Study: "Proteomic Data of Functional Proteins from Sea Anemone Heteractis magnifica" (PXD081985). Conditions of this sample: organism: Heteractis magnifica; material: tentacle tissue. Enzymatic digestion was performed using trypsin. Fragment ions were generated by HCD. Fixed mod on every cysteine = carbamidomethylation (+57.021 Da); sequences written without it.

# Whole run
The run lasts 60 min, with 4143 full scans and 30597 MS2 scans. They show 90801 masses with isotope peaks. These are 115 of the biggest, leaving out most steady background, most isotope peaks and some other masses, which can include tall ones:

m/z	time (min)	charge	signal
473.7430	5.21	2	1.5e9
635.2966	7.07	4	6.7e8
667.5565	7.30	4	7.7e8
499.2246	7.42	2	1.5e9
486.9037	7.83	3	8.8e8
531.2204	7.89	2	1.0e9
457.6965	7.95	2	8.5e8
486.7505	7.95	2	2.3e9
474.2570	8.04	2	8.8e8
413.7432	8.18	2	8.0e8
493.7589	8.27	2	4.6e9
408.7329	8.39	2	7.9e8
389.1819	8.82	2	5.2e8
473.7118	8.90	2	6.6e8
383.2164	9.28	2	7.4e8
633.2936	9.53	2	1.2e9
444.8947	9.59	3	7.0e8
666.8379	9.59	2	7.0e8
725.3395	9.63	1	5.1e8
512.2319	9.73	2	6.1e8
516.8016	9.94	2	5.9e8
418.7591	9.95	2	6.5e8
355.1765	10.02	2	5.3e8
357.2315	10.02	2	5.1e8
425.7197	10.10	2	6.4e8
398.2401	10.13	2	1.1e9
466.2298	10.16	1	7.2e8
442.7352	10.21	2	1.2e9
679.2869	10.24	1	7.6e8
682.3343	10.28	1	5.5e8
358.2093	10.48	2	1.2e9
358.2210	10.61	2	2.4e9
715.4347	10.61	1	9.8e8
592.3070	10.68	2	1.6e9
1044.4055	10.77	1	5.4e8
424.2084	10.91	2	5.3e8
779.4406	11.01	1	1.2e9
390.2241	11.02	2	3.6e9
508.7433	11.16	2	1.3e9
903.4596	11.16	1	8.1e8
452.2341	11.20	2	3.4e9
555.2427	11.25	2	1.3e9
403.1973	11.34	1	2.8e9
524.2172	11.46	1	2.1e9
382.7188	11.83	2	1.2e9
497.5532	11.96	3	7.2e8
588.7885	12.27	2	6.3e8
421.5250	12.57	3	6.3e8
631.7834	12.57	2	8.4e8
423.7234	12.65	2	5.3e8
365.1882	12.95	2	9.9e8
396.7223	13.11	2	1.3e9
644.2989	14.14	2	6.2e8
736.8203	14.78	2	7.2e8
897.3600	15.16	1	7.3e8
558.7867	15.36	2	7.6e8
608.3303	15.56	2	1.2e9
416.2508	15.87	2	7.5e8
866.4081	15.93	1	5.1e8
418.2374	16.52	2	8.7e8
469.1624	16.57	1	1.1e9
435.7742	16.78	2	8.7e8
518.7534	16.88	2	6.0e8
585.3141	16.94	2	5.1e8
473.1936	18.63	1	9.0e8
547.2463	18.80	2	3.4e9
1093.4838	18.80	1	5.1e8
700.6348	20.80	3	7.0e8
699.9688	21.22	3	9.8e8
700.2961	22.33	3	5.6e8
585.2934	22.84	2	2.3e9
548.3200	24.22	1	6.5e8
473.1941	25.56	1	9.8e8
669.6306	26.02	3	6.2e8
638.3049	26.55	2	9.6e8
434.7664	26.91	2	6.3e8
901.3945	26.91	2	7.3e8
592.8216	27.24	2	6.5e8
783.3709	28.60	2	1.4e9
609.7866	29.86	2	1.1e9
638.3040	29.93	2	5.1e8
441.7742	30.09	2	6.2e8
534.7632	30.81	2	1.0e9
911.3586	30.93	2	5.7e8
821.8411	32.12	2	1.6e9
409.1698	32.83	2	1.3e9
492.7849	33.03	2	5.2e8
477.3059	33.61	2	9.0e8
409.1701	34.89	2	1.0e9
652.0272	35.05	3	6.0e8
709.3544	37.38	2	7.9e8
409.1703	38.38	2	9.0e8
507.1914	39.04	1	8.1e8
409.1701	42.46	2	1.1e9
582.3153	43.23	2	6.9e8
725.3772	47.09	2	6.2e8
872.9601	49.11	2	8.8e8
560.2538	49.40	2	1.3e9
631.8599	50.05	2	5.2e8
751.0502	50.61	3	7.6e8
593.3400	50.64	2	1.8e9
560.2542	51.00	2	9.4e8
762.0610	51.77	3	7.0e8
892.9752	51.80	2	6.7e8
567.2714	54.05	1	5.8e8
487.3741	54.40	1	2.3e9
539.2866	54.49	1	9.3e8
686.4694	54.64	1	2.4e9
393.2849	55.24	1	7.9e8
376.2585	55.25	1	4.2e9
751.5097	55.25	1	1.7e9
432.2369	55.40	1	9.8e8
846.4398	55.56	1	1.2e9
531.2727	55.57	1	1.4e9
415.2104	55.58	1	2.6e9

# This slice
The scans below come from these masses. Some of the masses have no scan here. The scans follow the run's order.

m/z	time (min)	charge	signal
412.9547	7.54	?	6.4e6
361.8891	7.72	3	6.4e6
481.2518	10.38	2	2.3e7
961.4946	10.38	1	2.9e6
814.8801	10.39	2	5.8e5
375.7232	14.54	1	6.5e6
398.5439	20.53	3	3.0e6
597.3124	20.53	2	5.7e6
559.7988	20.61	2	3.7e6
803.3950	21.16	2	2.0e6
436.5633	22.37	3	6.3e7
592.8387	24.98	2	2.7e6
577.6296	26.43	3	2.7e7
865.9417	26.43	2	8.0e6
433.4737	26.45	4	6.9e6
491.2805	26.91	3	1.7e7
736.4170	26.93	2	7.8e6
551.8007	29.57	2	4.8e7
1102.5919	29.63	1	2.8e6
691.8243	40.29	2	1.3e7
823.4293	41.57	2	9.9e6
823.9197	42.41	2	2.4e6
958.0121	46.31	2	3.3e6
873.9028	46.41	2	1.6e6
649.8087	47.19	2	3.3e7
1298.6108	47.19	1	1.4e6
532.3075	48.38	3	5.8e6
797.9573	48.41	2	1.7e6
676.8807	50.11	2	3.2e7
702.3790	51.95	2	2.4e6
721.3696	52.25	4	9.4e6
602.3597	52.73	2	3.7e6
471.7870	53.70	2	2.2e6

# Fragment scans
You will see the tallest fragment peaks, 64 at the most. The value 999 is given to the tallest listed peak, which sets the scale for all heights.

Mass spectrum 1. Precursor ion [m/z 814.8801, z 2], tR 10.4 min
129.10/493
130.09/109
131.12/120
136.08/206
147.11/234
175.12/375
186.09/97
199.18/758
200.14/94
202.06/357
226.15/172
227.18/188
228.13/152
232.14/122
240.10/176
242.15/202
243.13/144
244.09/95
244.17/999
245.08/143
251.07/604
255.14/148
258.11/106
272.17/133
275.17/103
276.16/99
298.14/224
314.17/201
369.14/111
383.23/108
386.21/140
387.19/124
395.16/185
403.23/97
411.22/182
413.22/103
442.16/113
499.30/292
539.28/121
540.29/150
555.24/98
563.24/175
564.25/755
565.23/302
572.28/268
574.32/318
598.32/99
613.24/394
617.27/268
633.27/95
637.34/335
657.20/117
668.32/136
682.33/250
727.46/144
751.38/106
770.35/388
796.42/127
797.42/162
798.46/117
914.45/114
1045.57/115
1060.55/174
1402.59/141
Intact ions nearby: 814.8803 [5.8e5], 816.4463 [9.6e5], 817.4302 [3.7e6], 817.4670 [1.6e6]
Annotation:
- 147.11: y1
- 275.17: y3
- 403.23: y4
- 540.29: y5
- 637.34: y6
- 751.38: y7
- 914.45: y8
- 1402.59: y12
- 227.18: b2
- 129.10: y1-H2O
- 130.09: y1-NH3
- 200.14: y2-H2O
- 386.21: y4-NH3
- 199.18: a2
- 136.08: imm(Y)
ID: LIEDDEYNPHQGAK
Certainty: confident

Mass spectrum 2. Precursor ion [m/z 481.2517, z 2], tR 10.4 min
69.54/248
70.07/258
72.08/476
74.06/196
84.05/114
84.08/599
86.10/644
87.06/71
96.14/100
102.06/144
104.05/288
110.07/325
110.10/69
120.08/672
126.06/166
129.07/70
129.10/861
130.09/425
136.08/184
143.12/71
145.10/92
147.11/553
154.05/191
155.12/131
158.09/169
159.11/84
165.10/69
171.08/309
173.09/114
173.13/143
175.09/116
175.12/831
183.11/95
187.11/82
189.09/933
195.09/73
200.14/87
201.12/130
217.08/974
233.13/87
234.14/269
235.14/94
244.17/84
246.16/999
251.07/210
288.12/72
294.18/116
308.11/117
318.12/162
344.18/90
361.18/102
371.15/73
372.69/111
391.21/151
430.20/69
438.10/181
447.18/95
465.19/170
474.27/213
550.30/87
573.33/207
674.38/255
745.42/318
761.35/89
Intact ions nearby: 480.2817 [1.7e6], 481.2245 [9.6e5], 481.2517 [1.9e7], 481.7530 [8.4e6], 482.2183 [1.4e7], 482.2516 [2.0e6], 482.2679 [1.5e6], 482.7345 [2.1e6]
Annotation:
- 175.12: y1
- 246.16: y2
- 361.18: y3
- 474.27: y4
- 573.33: y5
- 674.38: y6
- 745.42: y7
- 217.08: b2
- 288.12: b3
- 158.09: y1-NH3
- 371.15: b4-H2O
- 189.09: a2
- 145.10: int AT-CO
- 173.09: int AT
- 173.13: int TV-CO
- 183.11: int TV-H2O
- 201.12: int TV
- 72.08: imm(V)
- 74.06: imm(T)
- 84.05: imm(E-H2O)
- 86.10: imm(L/I)
- 102.06: imm(E)
ID: SEATVLDAR
Certainty: confident

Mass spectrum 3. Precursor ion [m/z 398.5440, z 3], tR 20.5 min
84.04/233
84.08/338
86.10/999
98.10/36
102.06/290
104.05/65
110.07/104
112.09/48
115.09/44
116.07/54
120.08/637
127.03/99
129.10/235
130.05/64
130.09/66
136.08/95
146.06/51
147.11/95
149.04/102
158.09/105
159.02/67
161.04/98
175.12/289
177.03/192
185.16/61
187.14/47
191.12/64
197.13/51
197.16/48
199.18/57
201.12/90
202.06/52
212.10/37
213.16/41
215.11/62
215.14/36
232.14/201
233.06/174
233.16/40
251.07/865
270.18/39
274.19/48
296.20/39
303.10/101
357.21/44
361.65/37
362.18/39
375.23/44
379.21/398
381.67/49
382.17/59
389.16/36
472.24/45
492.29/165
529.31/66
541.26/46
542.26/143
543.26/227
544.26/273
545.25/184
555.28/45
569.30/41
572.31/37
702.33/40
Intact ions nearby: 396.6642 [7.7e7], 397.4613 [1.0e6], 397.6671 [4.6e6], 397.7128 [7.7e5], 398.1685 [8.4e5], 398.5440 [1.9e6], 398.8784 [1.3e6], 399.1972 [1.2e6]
Annotation:
- 175.12: y1
- 232.14: y2
- 379.21: y3
- 492.29: y4
- 357.21: b3
- 472.24: b4
- 702.33: b6
- 158.09: y1-NH3
- 215.11: y2-NH3
- 362.18: y3-NH3
- 555.28: b5-H2O
- 84.04: imm(E-H2O)
- 84.08: imm(K-NH3)
- 86.10: imm(L/I)
- 102.06: imm(E)
- 112.09: imm(R-NH3)
- 120.08: imm(F)
ID: KLDDTELFGR
Certainty: confident

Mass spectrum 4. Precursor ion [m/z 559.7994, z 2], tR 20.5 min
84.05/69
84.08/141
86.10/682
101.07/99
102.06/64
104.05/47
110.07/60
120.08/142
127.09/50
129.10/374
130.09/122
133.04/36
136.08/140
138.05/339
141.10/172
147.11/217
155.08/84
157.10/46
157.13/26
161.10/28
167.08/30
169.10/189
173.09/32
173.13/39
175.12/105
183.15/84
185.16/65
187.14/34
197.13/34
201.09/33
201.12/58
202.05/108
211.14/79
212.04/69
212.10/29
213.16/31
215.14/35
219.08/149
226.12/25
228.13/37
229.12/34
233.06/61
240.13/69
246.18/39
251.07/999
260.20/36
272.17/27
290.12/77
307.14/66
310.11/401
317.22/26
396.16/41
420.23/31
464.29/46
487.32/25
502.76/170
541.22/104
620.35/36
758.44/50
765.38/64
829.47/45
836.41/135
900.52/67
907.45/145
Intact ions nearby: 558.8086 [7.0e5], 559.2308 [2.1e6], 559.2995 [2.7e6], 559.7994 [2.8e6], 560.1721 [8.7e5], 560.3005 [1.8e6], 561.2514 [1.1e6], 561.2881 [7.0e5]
Annotation:
- 147.11: y1
- 260.20: y2
- 487.32: y4
- 758.44: y7
- 829.47: y8
- 900.52: y9
- 219.08: b2
- 290.12: b3
- 129.10: y1-H2O
- 130.09: y1-NH3
- 155.08: b2-CH4SO
- 226.12: b3-CH4SO
- 228.13: int AGV
- 84.08: imm(K-NH3)
- 86.10: imm(L/I)
- 104.05: imm(M)
ID: AM(+15.99)AAGVDNLLK
Certainty: confident

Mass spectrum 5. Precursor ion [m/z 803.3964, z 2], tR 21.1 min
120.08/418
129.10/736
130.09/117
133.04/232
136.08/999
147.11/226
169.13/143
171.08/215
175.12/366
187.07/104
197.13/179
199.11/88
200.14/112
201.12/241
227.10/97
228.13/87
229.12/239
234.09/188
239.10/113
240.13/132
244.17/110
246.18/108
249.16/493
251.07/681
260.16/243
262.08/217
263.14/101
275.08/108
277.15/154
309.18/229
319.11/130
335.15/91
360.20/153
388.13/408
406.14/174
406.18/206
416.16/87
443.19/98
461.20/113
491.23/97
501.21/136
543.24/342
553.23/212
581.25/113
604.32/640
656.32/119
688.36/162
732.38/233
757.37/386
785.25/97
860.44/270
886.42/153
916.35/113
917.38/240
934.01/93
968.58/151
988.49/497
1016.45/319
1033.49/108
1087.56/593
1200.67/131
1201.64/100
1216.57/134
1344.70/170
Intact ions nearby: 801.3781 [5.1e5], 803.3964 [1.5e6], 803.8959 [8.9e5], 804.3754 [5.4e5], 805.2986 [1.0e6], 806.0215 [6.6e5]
Annotation:
- 175.12: y1
- 360.20: y4
- 604.32: y6
- 732.38: y7
- 860.44: y8
- 988.49: y9
- 1087.56: y10
- 1344.70: y13
- 262.08: b2
- 319.11: b3
- 406.14: b4
- 388.13: b4-H2O
- 501.21: b5-H2O
- 133.04: a1
- 234.09: a2
- 120.08: imm(F)
ID: CTGSIVQQQPFGGAR
Certainty: confident

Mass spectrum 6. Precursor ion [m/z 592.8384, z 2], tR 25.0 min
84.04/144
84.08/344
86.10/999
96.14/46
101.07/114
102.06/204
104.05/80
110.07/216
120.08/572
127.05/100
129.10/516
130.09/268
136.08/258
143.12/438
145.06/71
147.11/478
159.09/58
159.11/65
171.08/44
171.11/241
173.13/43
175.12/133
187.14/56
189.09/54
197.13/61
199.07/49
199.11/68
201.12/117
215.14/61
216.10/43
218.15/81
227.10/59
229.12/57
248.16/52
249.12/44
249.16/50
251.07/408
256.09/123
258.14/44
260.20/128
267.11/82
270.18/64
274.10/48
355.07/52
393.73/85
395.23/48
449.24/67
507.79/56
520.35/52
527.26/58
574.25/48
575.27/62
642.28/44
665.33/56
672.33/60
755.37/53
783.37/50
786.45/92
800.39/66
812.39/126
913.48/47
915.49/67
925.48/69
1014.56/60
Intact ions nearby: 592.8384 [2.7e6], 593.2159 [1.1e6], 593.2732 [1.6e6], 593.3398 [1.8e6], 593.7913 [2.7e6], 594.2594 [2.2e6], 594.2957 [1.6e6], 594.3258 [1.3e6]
Annotation:
- 147.11: y1
- 260.20: y2
- 520.35: y4
- 786.45: y6
- 393.73: y6²⁺
- 915.49: y7
- 1014.56: y8
- 507.79: y8²⁺
- 171.11: b2
- 270.18: b3
- 665.33: b6
- 812.39: b7
- 925.48: b8
- 129.10: y1-H2O
- 130.09: y1-NH3
- 449.24: y7-H2O²⁺
- 143.12: a2
- 201.12: int VE-CO
- 229.12: int VE
- 267.11: int EH
- 527.26: int HEFI
- 84.04: imm(E-H2O)
- 84.08: imm(K-NH3)
- 86.10: imm(L/I)
- 102.06: imm(E)
- 110.07: imm(H)
- 120.08: imm(F)
ID: GIVEHEFIIK
Certainty: confident

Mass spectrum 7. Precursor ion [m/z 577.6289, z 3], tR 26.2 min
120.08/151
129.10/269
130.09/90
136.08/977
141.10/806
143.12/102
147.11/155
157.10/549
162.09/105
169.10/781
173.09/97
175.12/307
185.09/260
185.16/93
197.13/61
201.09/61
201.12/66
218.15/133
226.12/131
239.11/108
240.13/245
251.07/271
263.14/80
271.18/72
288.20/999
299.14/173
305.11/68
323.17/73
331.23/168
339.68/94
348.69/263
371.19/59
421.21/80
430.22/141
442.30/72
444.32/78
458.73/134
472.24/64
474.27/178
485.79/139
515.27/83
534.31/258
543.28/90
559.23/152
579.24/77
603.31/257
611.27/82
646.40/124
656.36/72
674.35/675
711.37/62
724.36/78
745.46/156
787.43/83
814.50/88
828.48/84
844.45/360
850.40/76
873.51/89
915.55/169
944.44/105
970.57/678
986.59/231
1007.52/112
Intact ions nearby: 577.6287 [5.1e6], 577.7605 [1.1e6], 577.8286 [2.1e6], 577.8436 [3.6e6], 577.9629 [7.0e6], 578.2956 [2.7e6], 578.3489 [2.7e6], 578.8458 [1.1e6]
Annotation:
- 175.12: y1
- 288.20: y2
- 474.27: y4
- 603.31: y5
- 674.35: y6
- 787.43: y7
- 844.45: y8
- 1007.52: y9
- 239.11: b2
- 611.27: b5
- 724.36: b6
- 944.44: b8
- 271.18: y2-NH3
- 371.19: int GIAE
- 136.08: imm(Y)
ID: HTKDEIYGIAEADLR
Certainty: confident

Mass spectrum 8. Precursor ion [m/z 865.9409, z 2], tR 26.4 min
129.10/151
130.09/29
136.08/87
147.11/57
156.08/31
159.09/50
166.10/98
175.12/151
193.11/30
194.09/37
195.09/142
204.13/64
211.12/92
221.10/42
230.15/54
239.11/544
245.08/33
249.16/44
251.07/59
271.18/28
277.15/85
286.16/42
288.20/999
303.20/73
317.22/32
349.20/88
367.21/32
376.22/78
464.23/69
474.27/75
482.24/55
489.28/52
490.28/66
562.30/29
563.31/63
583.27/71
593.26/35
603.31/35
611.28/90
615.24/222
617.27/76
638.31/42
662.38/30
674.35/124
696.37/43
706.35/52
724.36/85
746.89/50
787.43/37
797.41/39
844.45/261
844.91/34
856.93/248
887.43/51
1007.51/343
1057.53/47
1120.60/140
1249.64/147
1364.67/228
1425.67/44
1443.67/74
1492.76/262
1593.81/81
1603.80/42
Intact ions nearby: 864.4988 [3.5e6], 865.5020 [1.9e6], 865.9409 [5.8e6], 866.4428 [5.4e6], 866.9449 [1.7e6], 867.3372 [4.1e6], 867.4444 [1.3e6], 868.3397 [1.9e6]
Same neutral mass as scan 7, in a different charge state and at about the same time. Recurring here: scan 7's y1, y2, y4, y5, y6, y7, y8 and y9.
Annotation:
- 175.12: y1
- 288.20: y2
- 474.27: y4
- 603.31: y5
- 674.35: y6
- 787.43: y7
- 844.45: y8
- 1007.51: y9
- 1120.60: y10
- 1249.64: y11
- 1364.67: y12
- 1492.76: y13
- 746.89: y13²⁺
- 1593.81: y14
- 797.41: y14²⁺
- 239.11: b2
- 367.21: b3
- 482.24: b4
- 611.28: b5
- 724.36: b6
- 887.43: b7
- 1057.53: b9
- 1443.67: b13
- 271.18: y2-NH3
- 221.10: b2-H2O
- 349.20: b3-H2O
- 464.23: b4-H2O
- 593.26: b5-H2O
- 706.35: b6-H2O
- 1425.67: b13-H2O
- 211.12: a2
- 696.37: a6
- 856.93: precursor-H2O²⁺
- 230.15: int TK
- 245.08: int DE
- 249.16: int IY-CO
- 277.15: int IY
- 136.08: imm(Y)
ID: HTKDEIYGIAEADLR
Certainty: confident

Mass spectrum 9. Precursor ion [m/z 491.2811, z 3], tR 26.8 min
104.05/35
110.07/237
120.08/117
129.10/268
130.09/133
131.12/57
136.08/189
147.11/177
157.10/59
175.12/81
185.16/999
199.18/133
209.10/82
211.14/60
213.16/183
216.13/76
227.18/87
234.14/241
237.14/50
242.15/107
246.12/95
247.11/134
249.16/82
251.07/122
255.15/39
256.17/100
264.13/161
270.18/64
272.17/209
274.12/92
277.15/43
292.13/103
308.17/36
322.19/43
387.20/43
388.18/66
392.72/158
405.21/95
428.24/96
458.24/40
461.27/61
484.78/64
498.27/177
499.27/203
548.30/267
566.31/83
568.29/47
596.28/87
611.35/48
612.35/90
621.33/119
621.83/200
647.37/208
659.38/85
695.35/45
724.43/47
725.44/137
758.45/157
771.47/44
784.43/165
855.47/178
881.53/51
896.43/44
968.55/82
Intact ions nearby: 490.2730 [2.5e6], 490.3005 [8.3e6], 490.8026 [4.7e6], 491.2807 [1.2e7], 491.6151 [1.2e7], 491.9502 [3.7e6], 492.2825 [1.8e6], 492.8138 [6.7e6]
Annotation:
- 147.11: y1
- 234.14: y2
- 461.27: y5
- 548.30: y6
- 647.37: y7
- 784.43: y8
- 392.72: y8²⁺
- 855.47: y9
- 428.24: y9²⁺
- 968.55: y10
- 484.78: y10²⁺
- 566.31: y11²⁺
- 213.16: b2
- 129.10: y1-H2O
- 130.09: y1-NH3
- 216.13: y2-H2O
- 621.33: y12-H2O²⁺
- 621.83: y12-NH3²⁺
- 185.16: a2
- 209.10: int AH
- 237.14: int HV
- 242.15: int IQ
- 249.16: int YL-CO
- 264.13: int QY-CO
- 277.15: int YL
- 292.13: int QY
- 308.17: int AHV
- 322.19: int LAH
- 405.21: int IQY
- 110.07: imm(H)
- 136.08: imm(Y)
ID: VIQYLAHVSGGLSK
Certainty: confident

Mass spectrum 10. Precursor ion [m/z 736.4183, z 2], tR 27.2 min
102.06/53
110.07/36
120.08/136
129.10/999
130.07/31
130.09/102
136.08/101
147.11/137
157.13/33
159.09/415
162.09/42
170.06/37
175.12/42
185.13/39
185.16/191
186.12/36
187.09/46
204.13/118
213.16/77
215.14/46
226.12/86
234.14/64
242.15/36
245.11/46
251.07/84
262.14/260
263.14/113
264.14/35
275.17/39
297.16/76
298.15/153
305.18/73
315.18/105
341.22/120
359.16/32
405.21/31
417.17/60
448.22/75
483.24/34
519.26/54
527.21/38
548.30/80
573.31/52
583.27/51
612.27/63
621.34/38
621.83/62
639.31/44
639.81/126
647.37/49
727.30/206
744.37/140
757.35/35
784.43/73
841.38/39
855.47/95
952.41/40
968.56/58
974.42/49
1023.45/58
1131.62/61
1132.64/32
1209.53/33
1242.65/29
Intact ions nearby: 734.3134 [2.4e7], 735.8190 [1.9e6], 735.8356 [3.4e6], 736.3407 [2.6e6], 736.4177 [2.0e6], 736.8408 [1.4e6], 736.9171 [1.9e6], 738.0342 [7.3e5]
The same neutral mass as scan 9, in a different charge state and at about the same time. Shared peaks include scan 9's b2, y1, y2, y6, y7, y8, y9 and y10.
Annotation:
- 147.11: y1
- 234.14: y2
- 548.30: y6
- 647.37: y7
- 784.43: y8
- 855.47: y9
- 968.56: y10
- 1131.62: y11
- 213.16: b2
- 341.22: b3
- 129.10: y1-H2O
- 130.09: y1-NH3
- 315.18: y7-H2O²⁺
- 1242.65: y12-NH3
- 621.34: y12-H2O²⁺
- 621.83: y12-NH3²⁺
- 185.16: a2
- 405.21: int IQY
- 110.07: imm(H)
- 136.08: imm(Y)
ID: VIQYLAHVSGGLSK
Certainty: confident

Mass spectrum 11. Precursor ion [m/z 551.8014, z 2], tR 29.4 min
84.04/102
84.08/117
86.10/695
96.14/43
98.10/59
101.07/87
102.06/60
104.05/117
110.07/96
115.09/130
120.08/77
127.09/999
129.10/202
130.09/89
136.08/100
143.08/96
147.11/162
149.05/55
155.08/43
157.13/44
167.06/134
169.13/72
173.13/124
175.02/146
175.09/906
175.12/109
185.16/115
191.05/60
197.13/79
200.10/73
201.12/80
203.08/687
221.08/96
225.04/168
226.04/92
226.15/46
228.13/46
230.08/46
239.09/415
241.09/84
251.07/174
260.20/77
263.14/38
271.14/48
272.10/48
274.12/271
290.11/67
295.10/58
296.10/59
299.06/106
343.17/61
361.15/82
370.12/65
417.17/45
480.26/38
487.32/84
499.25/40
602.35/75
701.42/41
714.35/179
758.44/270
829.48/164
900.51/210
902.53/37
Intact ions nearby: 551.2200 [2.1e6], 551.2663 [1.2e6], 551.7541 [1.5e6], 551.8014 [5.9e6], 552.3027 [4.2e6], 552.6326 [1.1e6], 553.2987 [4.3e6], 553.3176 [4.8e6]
Compared with scan 4, this peptide measures about 16.00 Da lighter. Recurring here: that scan's y1, y2, y4, y7, y8 and y9. Shifted by that mass: that scan's b2 to 203.08, b3 to 274.12.
Annotation:
- 147.11: y1
- 260.20: y2
- 487.32: y4
- 602.35: y5
- 701.42: y6
- 758.44: y7
- 829.48: y8
- 900.51: y9
- 203.08: b2
- 274.12: b3
- 129.10: y1-H2O
- 130.09: y1-NH3
- 175.09: a2
- 115.09: int AA-CO
- 143.08: int AA
- 200.10: int AAG
- 228.13: int NL
- 230.08: int DN
- 84.08: imm(K-NH3)
- 86.10: imm(L/I)
- 104.05: imm(M)
ID: AMAAGVDNLLK
Certainty: confident

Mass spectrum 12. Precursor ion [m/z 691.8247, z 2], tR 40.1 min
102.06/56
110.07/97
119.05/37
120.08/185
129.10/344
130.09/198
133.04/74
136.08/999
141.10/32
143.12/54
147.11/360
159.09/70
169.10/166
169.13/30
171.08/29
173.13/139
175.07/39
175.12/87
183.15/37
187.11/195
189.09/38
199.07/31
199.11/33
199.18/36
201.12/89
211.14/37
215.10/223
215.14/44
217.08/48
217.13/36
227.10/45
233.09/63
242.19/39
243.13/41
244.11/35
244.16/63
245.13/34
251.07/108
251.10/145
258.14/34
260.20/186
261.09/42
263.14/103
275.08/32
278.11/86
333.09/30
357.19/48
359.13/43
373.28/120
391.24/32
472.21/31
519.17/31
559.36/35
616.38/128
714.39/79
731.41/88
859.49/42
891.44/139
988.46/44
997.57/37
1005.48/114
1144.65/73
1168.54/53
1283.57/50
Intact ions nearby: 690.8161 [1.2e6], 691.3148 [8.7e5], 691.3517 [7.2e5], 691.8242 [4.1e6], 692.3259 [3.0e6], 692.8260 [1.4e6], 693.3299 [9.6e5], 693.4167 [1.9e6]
Annotation:
- 147.11: y1
- 260.20: y2
- 373.28: y3
- 559.36: y4
- 616.38: y5
- 731.41: y6
- 891.44: y7
- 1005.48: y8
- 1168.54: y9
- 1283.57: y10
- 215.10: b2
- 129.10: y1-H2O
- 130.09: y1-NH3
- 242.19: y2-H2O
- 714.39: y6-NH3
- 988.46: y8-NH3
- 187.11: a2
- 275.08: int NC
- 278.11: int YN
- 333.09: int CDG
- 357.19: int GWL
- 359.13: int DGW
- 519.17: int CDGW
- 133.04: imm(C(cam))
- 136.08: imm(Y)
- 159.09: imm(W)
ID: VDYNCDGWLLK
Certainty: confident

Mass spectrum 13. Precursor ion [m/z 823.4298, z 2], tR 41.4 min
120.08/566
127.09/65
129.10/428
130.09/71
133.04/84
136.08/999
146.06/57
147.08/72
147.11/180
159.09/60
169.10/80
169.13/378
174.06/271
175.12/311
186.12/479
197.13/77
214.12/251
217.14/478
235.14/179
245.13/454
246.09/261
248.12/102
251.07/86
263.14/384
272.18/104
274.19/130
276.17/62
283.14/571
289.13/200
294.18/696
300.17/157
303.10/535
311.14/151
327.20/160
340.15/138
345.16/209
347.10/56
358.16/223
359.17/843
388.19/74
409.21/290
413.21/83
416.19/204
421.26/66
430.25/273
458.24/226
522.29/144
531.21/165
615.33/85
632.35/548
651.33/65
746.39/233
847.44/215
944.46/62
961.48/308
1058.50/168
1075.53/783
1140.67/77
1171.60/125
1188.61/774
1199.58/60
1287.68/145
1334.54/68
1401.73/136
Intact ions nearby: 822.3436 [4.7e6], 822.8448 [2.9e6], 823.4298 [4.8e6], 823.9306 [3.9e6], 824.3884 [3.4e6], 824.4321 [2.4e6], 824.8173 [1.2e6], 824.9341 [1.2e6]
Annotation:
- 175.12: y1
- 274.19: y2
- 421.26: y3
- 632.35: y5
- 746.39: y6
- 847.44: y7
- 961.48: y8
- 1075.53: y9
- 1188.61: y10
- 1287.68: y11
- 1401.73: y12
- 245.13: b2
- 359.17: b3
- 458.24: b4
- 615.33: y5-NH3
- 944.46: y8-NH3
- 1058.50: y9-NH3
- 217.14: a2
- 430.25: a4
- 186.12: int NV-CO
- 214.12: int NV
- 246.09: int MN
- 327.20: int NVL
- 345.16: int MNV
- 120.08: imm(F)
ID: LMNVLNNTNPNFVR
Certainty: confident

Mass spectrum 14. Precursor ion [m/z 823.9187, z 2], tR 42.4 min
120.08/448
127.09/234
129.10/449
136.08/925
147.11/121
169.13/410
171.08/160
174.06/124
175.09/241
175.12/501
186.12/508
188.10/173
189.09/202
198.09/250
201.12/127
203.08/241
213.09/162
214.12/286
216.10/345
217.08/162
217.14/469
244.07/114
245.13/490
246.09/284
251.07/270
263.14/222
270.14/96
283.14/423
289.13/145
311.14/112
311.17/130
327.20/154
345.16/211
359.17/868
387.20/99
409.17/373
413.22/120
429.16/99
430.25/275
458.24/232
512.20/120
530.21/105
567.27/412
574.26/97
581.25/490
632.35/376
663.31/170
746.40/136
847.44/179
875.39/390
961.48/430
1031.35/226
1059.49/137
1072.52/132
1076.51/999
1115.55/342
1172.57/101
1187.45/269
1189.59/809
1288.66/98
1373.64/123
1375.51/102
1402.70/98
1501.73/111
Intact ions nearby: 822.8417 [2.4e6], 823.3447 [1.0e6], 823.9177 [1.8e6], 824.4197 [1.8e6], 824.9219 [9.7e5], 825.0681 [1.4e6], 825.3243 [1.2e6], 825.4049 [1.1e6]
Compared with scan 13, this peptide measures about 0.98 Da heavier. Recurring here: that scan's b2, b3, b4, y1, y5, y6, y7 and y8. Shifted by that mass: scan 13's y9 to 1076.51, y10 to 1189.59, y11 to 1288.66, y12 to 1402.70.
Annotation:
- 175.12: y1
- 632.35: y5
- 746.40: y6
- 847.44: y7
- 961.48: y8
- 1076.51: y9
- 1189.59: y10
- 1288.66: y11
- 1402.70: y12
- 245.13: b2
- 359.17: b3
- 458.24: b4
- 1373.64: b12
- 1059.49: y9-NH3
- 1172.57: y10-NH3
- 217.14: a2
- 430.25: a4
- 327.20: int NVL
- 345.16: int MNV
- 120.08: imm(F)
ID: LMNVLN(+0.98)NTNPNFVR
Certainty: confident

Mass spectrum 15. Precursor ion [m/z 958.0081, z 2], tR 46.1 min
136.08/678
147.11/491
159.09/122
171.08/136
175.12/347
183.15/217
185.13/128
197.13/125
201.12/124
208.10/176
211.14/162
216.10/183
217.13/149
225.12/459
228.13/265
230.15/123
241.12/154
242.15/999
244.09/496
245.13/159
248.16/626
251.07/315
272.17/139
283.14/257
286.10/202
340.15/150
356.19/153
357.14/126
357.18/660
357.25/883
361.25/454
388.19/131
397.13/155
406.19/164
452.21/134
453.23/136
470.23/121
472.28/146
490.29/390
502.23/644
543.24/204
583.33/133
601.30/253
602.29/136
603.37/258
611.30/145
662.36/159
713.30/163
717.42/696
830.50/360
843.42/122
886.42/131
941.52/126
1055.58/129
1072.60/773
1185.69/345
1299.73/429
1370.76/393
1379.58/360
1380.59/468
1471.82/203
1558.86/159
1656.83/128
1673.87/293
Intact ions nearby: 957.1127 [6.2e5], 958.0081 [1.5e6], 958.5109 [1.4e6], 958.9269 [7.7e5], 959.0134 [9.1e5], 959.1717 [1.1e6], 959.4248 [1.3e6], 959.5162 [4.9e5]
Annotation:
- 147.11: y1
- 248.16: y2
- 361.25: y3
- 490.29: y4
- 603.37: y5
- 717.42: y6
- 830.50: y7
- 1072.60: y9
- 1185.69: y10
- 1299.73: y11
- 1370.76: y12
- 1471.82: y13
- 1558.86: y14
- 1673.87: y15
- 242.15: b2
- 357.18: b3
- 843.42: b8
- 230.15: y2-H2O
- 472.28: y4-H2O
- 941.52: y8-NH3
- 1055.58: y9-NH3
- 225.12: b2-NH3
- 340.15: b3-NH3
- 216.10: int QD-CO
- 228.13: int NL
- 244.09: int QD
- 356.19: int LNQ
- 470.23: int NLNQ
ID: LQDSTANLNQLNLELTK
Certainty: confident

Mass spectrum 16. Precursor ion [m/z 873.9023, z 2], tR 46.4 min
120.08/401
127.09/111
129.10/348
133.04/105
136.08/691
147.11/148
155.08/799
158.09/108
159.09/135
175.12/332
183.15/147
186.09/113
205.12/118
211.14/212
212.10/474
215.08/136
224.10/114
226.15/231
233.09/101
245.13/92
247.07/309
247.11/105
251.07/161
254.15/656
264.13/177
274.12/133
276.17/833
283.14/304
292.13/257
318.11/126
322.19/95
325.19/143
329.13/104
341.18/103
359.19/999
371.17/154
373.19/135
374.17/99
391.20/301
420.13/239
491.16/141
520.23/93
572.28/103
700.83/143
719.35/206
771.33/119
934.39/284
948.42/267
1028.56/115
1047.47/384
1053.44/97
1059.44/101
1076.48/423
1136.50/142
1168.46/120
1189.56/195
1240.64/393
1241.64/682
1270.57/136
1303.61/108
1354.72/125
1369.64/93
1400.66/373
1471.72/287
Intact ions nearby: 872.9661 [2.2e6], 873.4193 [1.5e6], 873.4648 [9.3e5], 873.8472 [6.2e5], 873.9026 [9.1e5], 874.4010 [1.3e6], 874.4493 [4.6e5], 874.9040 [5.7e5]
Annotation:
- 175.12: y1
- 322.19: y2
- 572.28: y4
- 719.35: y5
- 948.42: y7
- 1076.48: y8
- 1189.56: y9
- 1303.61: y10
- 1400.66: y11
- 700.83: y11²⁺
- 233.09: b2
- 158.09: y1-NH3
- 215.08: b2-H2O
- 329.13: b3-H2O
- 325.19: int PNI
- 120.08: imm(F)
- 136.08: imm(Y)
ID: MTNPNIQNDFSYFR
Certainty: confident

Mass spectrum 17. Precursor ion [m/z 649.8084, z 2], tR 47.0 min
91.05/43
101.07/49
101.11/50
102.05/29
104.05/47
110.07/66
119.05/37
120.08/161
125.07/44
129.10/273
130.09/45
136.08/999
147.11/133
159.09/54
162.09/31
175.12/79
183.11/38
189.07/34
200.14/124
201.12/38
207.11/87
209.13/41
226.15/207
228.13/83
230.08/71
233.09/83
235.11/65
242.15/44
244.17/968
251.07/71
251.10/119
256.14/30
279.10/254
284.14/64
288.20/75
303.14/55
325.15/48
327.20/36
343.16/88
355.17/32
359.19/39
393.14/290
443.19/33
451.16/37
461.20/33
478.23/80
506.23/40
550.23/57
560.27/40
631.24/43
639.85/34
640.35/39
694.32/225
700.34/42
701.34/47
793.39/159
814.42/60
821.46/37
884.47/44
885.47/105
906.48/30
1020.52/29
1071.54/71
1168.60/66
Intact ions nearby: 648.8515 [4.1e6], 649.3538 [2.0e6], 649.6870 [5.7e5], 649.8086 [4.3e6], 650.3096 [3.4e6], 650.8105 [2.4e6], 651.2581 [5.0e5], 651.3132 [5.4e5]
Annotation:
- 147.11: y1
- 244.17: y2
- 359.19: y3
- 694.32: y6
- 793.39: y7
- 906.48: y8
- 1020.52: y9
- 279.10: b2
- 393.14: b3
- 506.23: b4
- 129.10: y1-H2O
- 130.09: y1-NH3
- 226.15: y2-H2O
- 251.10: a2
- 478.23: a4
- 189.07: int GM
- 200.14: int NL-CO
- 228.13: int NL
- 230.08: int DN
- 327.20: int NLV
- 343.16: int DNL
- 451.16: int GMFD
- 101.11: imm(K)
- 104.05: imm(M)
- 120.08: imm(F)
- 136.08: imm(Y)
ID: YDNLVGMFDPK
Certainty: confident

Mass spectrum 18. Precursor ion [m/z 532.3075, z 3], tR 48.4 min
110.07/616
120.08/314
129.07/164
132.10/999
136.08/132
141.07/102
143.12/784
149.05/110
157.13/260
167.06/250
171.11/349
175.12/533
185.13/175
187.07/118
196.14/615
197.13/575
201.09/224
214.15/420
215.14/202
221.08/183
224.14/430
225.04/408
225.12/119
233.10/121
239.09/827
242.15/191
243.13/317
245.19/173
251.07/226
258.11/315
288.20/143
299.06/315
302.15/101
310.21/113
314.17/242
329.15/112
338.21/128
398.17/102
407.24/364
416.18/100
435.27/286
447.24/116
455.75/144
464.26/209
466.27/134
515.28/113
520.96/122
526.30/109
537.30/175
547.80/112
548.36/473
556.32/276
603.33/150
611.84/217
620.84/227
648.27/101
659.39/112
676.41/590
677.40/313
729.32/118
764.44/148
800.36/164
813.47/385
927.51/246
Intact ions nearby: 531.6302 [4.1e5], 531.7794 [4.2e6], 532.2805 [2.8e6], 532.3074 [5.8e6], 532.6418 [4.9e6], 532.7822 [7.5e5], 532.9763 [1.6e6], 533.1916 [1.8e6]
Annotation:
- 175.12: y1
- 288.20: y2
- 435.27: y3
- 548.36: y4
- 676.41: y5
- 813.47: y6
- 407.24: y6²⁺
- 927.51: y7
- 464.26: y7²⁺
- 556.32: y9²⁺
- 620.84: y10²⁺
- 242.15: b2
- 659.39: y5-NH3
- 455.75: y7-NH3²⁺
- 547.80: y9-NH3²⁺
- 611.84: y10-H2O²⁺
- 224.14: b2-H2O
- 225.12: b2-NH3
- 338.21: b3-NH3
- 466.27: b4-H2O
- 537.30: b5-H2O
- 214.15: a2
- 526.30: precursor-H2O³⁺
- 157.13: int AL-CO
- 185.13: int AL
- 201.09: int EA
- 215.14: int IE-CO
- 243.13: int IE
- 314.17: int IEA
- 110.07: imm(H)
- 120.08: imm(F)
ID: QLIEALNHQLFIR
Certainty: confident

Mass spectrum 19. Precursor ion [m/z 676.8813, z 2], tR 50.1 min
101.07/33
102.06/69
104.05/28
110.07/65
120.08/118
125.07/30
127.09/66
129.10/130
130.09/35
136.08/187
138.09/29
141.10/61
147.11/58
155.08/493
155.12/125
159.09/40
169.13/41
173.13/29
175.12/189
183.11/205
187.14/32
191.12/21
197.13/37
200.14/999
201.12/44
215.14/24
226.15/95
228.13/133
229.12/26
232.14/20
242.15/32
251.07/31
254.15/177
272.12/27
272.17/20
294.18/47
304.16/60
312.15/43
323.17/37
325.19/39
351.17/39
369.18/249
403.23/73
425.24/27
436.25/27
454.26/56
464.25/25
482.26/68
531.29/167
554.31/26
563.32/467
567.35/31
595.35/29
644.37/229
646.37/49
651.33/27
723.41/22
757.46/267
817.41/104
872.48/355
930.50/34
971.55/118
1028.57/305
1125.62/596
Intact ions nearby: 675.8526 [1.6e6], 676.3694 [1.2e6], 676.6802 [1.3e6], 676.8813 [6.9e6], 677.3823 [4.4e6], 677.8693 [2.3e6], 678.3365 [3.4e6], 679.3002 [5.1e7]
Annotation: none made
ID: not identified

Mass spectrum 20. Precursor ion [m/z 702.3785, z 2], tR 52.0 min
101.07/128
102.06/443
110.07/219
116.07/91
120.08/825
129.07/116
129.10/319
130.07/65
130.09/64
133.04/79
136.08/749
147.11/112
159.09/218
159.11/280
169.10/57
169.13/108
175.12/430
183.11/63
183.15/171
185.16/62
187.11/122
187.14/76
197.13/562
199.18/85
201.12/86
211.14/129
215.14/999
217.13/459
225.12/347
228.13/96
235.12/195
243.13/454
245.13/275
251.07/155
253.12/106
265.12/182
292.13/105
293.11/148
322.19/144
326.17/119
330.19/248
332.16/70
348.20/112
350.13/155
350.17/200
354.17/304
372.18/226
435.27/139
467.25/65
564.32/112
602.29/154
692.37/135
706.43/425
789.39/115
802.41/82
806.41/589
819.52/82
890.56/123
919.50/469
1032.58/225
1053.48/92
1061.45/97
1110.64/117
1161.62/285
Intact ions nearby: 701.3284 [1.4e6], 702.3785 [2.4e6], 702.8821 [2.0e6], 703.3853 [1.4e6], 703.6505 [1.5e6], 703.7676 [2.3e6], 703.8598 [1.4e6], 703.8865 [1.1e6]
Annotation:
- 175.12: y1
- 322.19: y2
- 435.27: y3
- 564.32: y4
- 692.37: y5
- 806.41: y6
- 919.50: y7
- 1032.58: y8
- 1161.62: y9
- 243.13: b2
- 372.18: b3
- 789.39: y6-NH3
- 225.12: b2-H2O
- 354.17: b3-H2O
- 467.25: b4-H2O
- 102.06: a1
- 215.14: a2
- 228.13: int LN
- 101.07: imm(Q)
- 120.08: imm(F)
ID: EIEILNQEIFR
Certainty: confident

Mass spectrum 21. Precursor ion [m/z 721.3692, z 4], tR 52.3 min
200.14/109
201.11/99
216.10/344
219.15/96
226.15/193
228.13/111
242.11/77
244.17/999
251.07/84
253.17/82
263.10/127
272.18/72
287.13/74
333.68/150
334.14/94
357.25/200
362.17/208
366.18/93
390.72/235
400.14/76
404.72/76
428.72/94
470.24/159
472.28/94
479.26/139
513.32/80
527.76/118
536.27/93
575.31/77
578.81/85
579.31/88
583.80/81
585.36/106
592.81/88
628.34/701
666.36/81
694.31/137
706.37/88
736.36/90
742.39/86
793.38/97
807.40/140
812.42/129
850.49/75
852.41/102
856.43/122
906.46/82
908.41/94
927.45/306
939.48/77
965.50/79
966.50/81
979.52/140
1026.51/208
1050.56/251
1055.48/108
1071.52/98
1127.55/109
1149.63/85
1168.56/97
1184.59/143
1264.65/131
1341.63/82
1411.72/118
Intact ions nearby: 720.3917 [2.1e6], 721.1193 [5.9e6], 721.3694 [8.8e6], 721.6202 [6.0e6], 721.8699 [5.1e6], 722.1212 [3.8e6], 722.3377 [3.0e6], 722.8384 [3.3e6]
Annotation: none made
ID: unidentified

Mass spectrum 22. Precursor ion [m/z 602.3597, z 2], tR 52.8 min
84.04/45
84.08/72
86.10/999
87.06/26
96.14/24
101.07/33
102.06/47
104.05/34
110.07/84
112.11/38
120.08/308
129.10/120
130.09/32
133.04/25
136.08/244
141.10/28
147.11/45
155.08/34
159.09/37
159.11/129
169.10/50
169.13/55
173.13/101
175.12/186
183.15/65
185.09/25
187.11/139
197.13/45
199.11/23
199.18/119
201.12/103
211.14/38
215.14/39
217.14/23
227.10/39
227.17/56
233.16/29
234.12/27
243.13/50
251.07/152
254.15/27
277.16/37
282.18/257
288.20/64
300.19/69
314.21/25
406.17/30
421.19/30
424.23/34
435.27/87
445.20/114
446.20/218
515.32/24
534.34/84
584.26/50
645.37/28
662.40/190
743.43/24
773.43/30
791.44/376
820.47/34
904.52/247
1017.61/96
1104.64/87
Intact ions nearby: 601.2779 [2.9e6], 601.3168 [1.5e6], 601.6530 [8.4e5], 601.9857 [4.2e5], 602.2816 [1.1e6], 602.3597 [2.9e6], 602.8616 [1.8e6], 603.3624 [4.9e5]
Annotation:
- 175.12: y1
- 288.20: y2
- 435.27: y3
- 534.34: y4
- 662.40: y5
- 791.44: y6
- 904.52: y7
- 1017.61: y8
- 1104.64: y9
- 187.11: b2
- 300.19: b3
- 645.37: y5-NH3
- 773.43: y6-H2O
- 169.10: b2-H2O
- 282.18: b3-H2O
- 159.11: a2
- 173.13: int SL-CO
- 199.18: int LL-CO
- 201.12: int SL
- 215.14: int LE-CO
- 227.17: int LL
- 243.13: int LE
- 314.21: int SLL
- 84.04: imm(E-H2O)
- 86.10: imm(L/I)
- 101.07: imm(Q)
- 102.06: imm(E)
- 120.08: imm(F)
ID: VSLLEQVFIR
Certainty: confident

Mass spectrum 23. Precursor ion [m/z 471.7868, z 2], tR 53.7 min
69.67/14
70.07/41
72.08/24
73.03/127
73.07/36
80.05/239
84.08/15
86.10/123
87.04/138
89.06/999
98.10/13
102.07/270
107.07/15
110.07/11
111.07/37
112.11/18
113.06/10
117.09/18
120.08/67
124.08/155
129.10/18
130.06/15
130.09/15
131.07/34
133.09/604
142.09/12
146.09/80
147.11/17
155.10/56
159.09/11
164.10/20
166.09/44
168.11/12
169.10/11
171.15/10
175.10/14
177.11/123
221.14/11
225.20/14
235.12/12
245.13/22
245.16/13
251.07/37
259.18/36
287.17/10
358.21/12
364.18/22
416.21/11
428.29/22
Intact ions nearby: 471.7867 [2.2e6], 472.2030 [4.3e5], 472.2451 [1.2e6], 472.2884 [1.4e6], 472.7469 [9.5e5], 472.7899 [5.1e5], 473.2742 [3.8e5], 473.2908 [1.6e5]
Annotation:
- 147.11: y1
- 428.29: y4
- 287.17: b2
- 416.21: b3
- 129.10: y1-H2O
- 130.09: y1-NH3
- 112.11: a1
- 259.18: a2
- 70.07: imm(P)
- 72.08: imm(V)
- 84.08: imm(K-NH3)
- 86.10: imm(L/I)
- 120.08: imm(F)
ID: (+26.02)-IFEVPALK
Certainty: unlikely

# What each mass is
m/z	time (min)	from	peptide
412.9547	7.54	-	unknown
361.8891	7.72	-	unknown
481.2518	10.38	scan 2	SEATVLDAR
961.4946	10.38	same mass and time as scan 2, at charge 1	SEATVLDAR
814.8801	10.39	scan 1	LIEDDEYNPHQGAK
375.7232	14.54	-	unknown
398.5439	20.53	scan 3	KLDDTELFGR
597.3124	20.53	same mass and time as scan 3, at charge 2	KLDDTELFGR
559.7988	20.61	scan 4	AM(+15.99)AAGVDNLLK
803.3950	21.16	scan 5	CTGSIVQQQPFGGAR
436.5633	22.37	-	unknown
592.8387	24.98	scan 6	GIVEHEFIIK
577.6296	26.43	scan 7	HTKDEIYGIAEADLR
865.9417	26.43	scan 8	HTKDEIYGIAEADLR
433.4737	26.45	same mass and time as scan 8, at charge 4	HTKDEIYGIAEADLR
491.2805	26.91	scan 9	VIQYLAHVSGGLSK
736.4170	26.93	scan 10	VIQYLAHVSGGLSK
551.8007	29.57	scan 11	AMAAGVDNLLK
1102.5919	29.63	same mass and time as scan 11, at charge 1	AMAAGVDNLLK
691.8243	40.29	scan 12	VDYNCDGWLLK
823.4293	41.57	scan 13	LMNVLNNTNPNFVR
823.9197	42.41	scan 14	LMNVLN(+0.98)NTNPNFVR
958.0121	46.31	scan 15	LQDSTANLNQLNLELTK
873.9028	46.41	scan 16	MTNPNIQNDFSYFR
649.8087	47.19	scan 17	YDNLVGMFDPK
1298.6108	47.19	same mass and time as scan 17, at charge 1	YDNLVGMFDPK
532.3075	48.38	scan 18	QLIEALNHQLFIR
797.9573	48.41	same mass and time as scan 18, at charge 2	QLIEALNHQLFIR
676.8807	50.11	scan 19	unknown
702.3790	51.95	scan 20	EIEILNQEIFR
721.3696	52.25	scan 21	unknown
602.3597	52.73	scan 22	VSLLEQVFIR
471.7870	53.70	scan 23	(+26.02)-IFEVPALK (only a guess)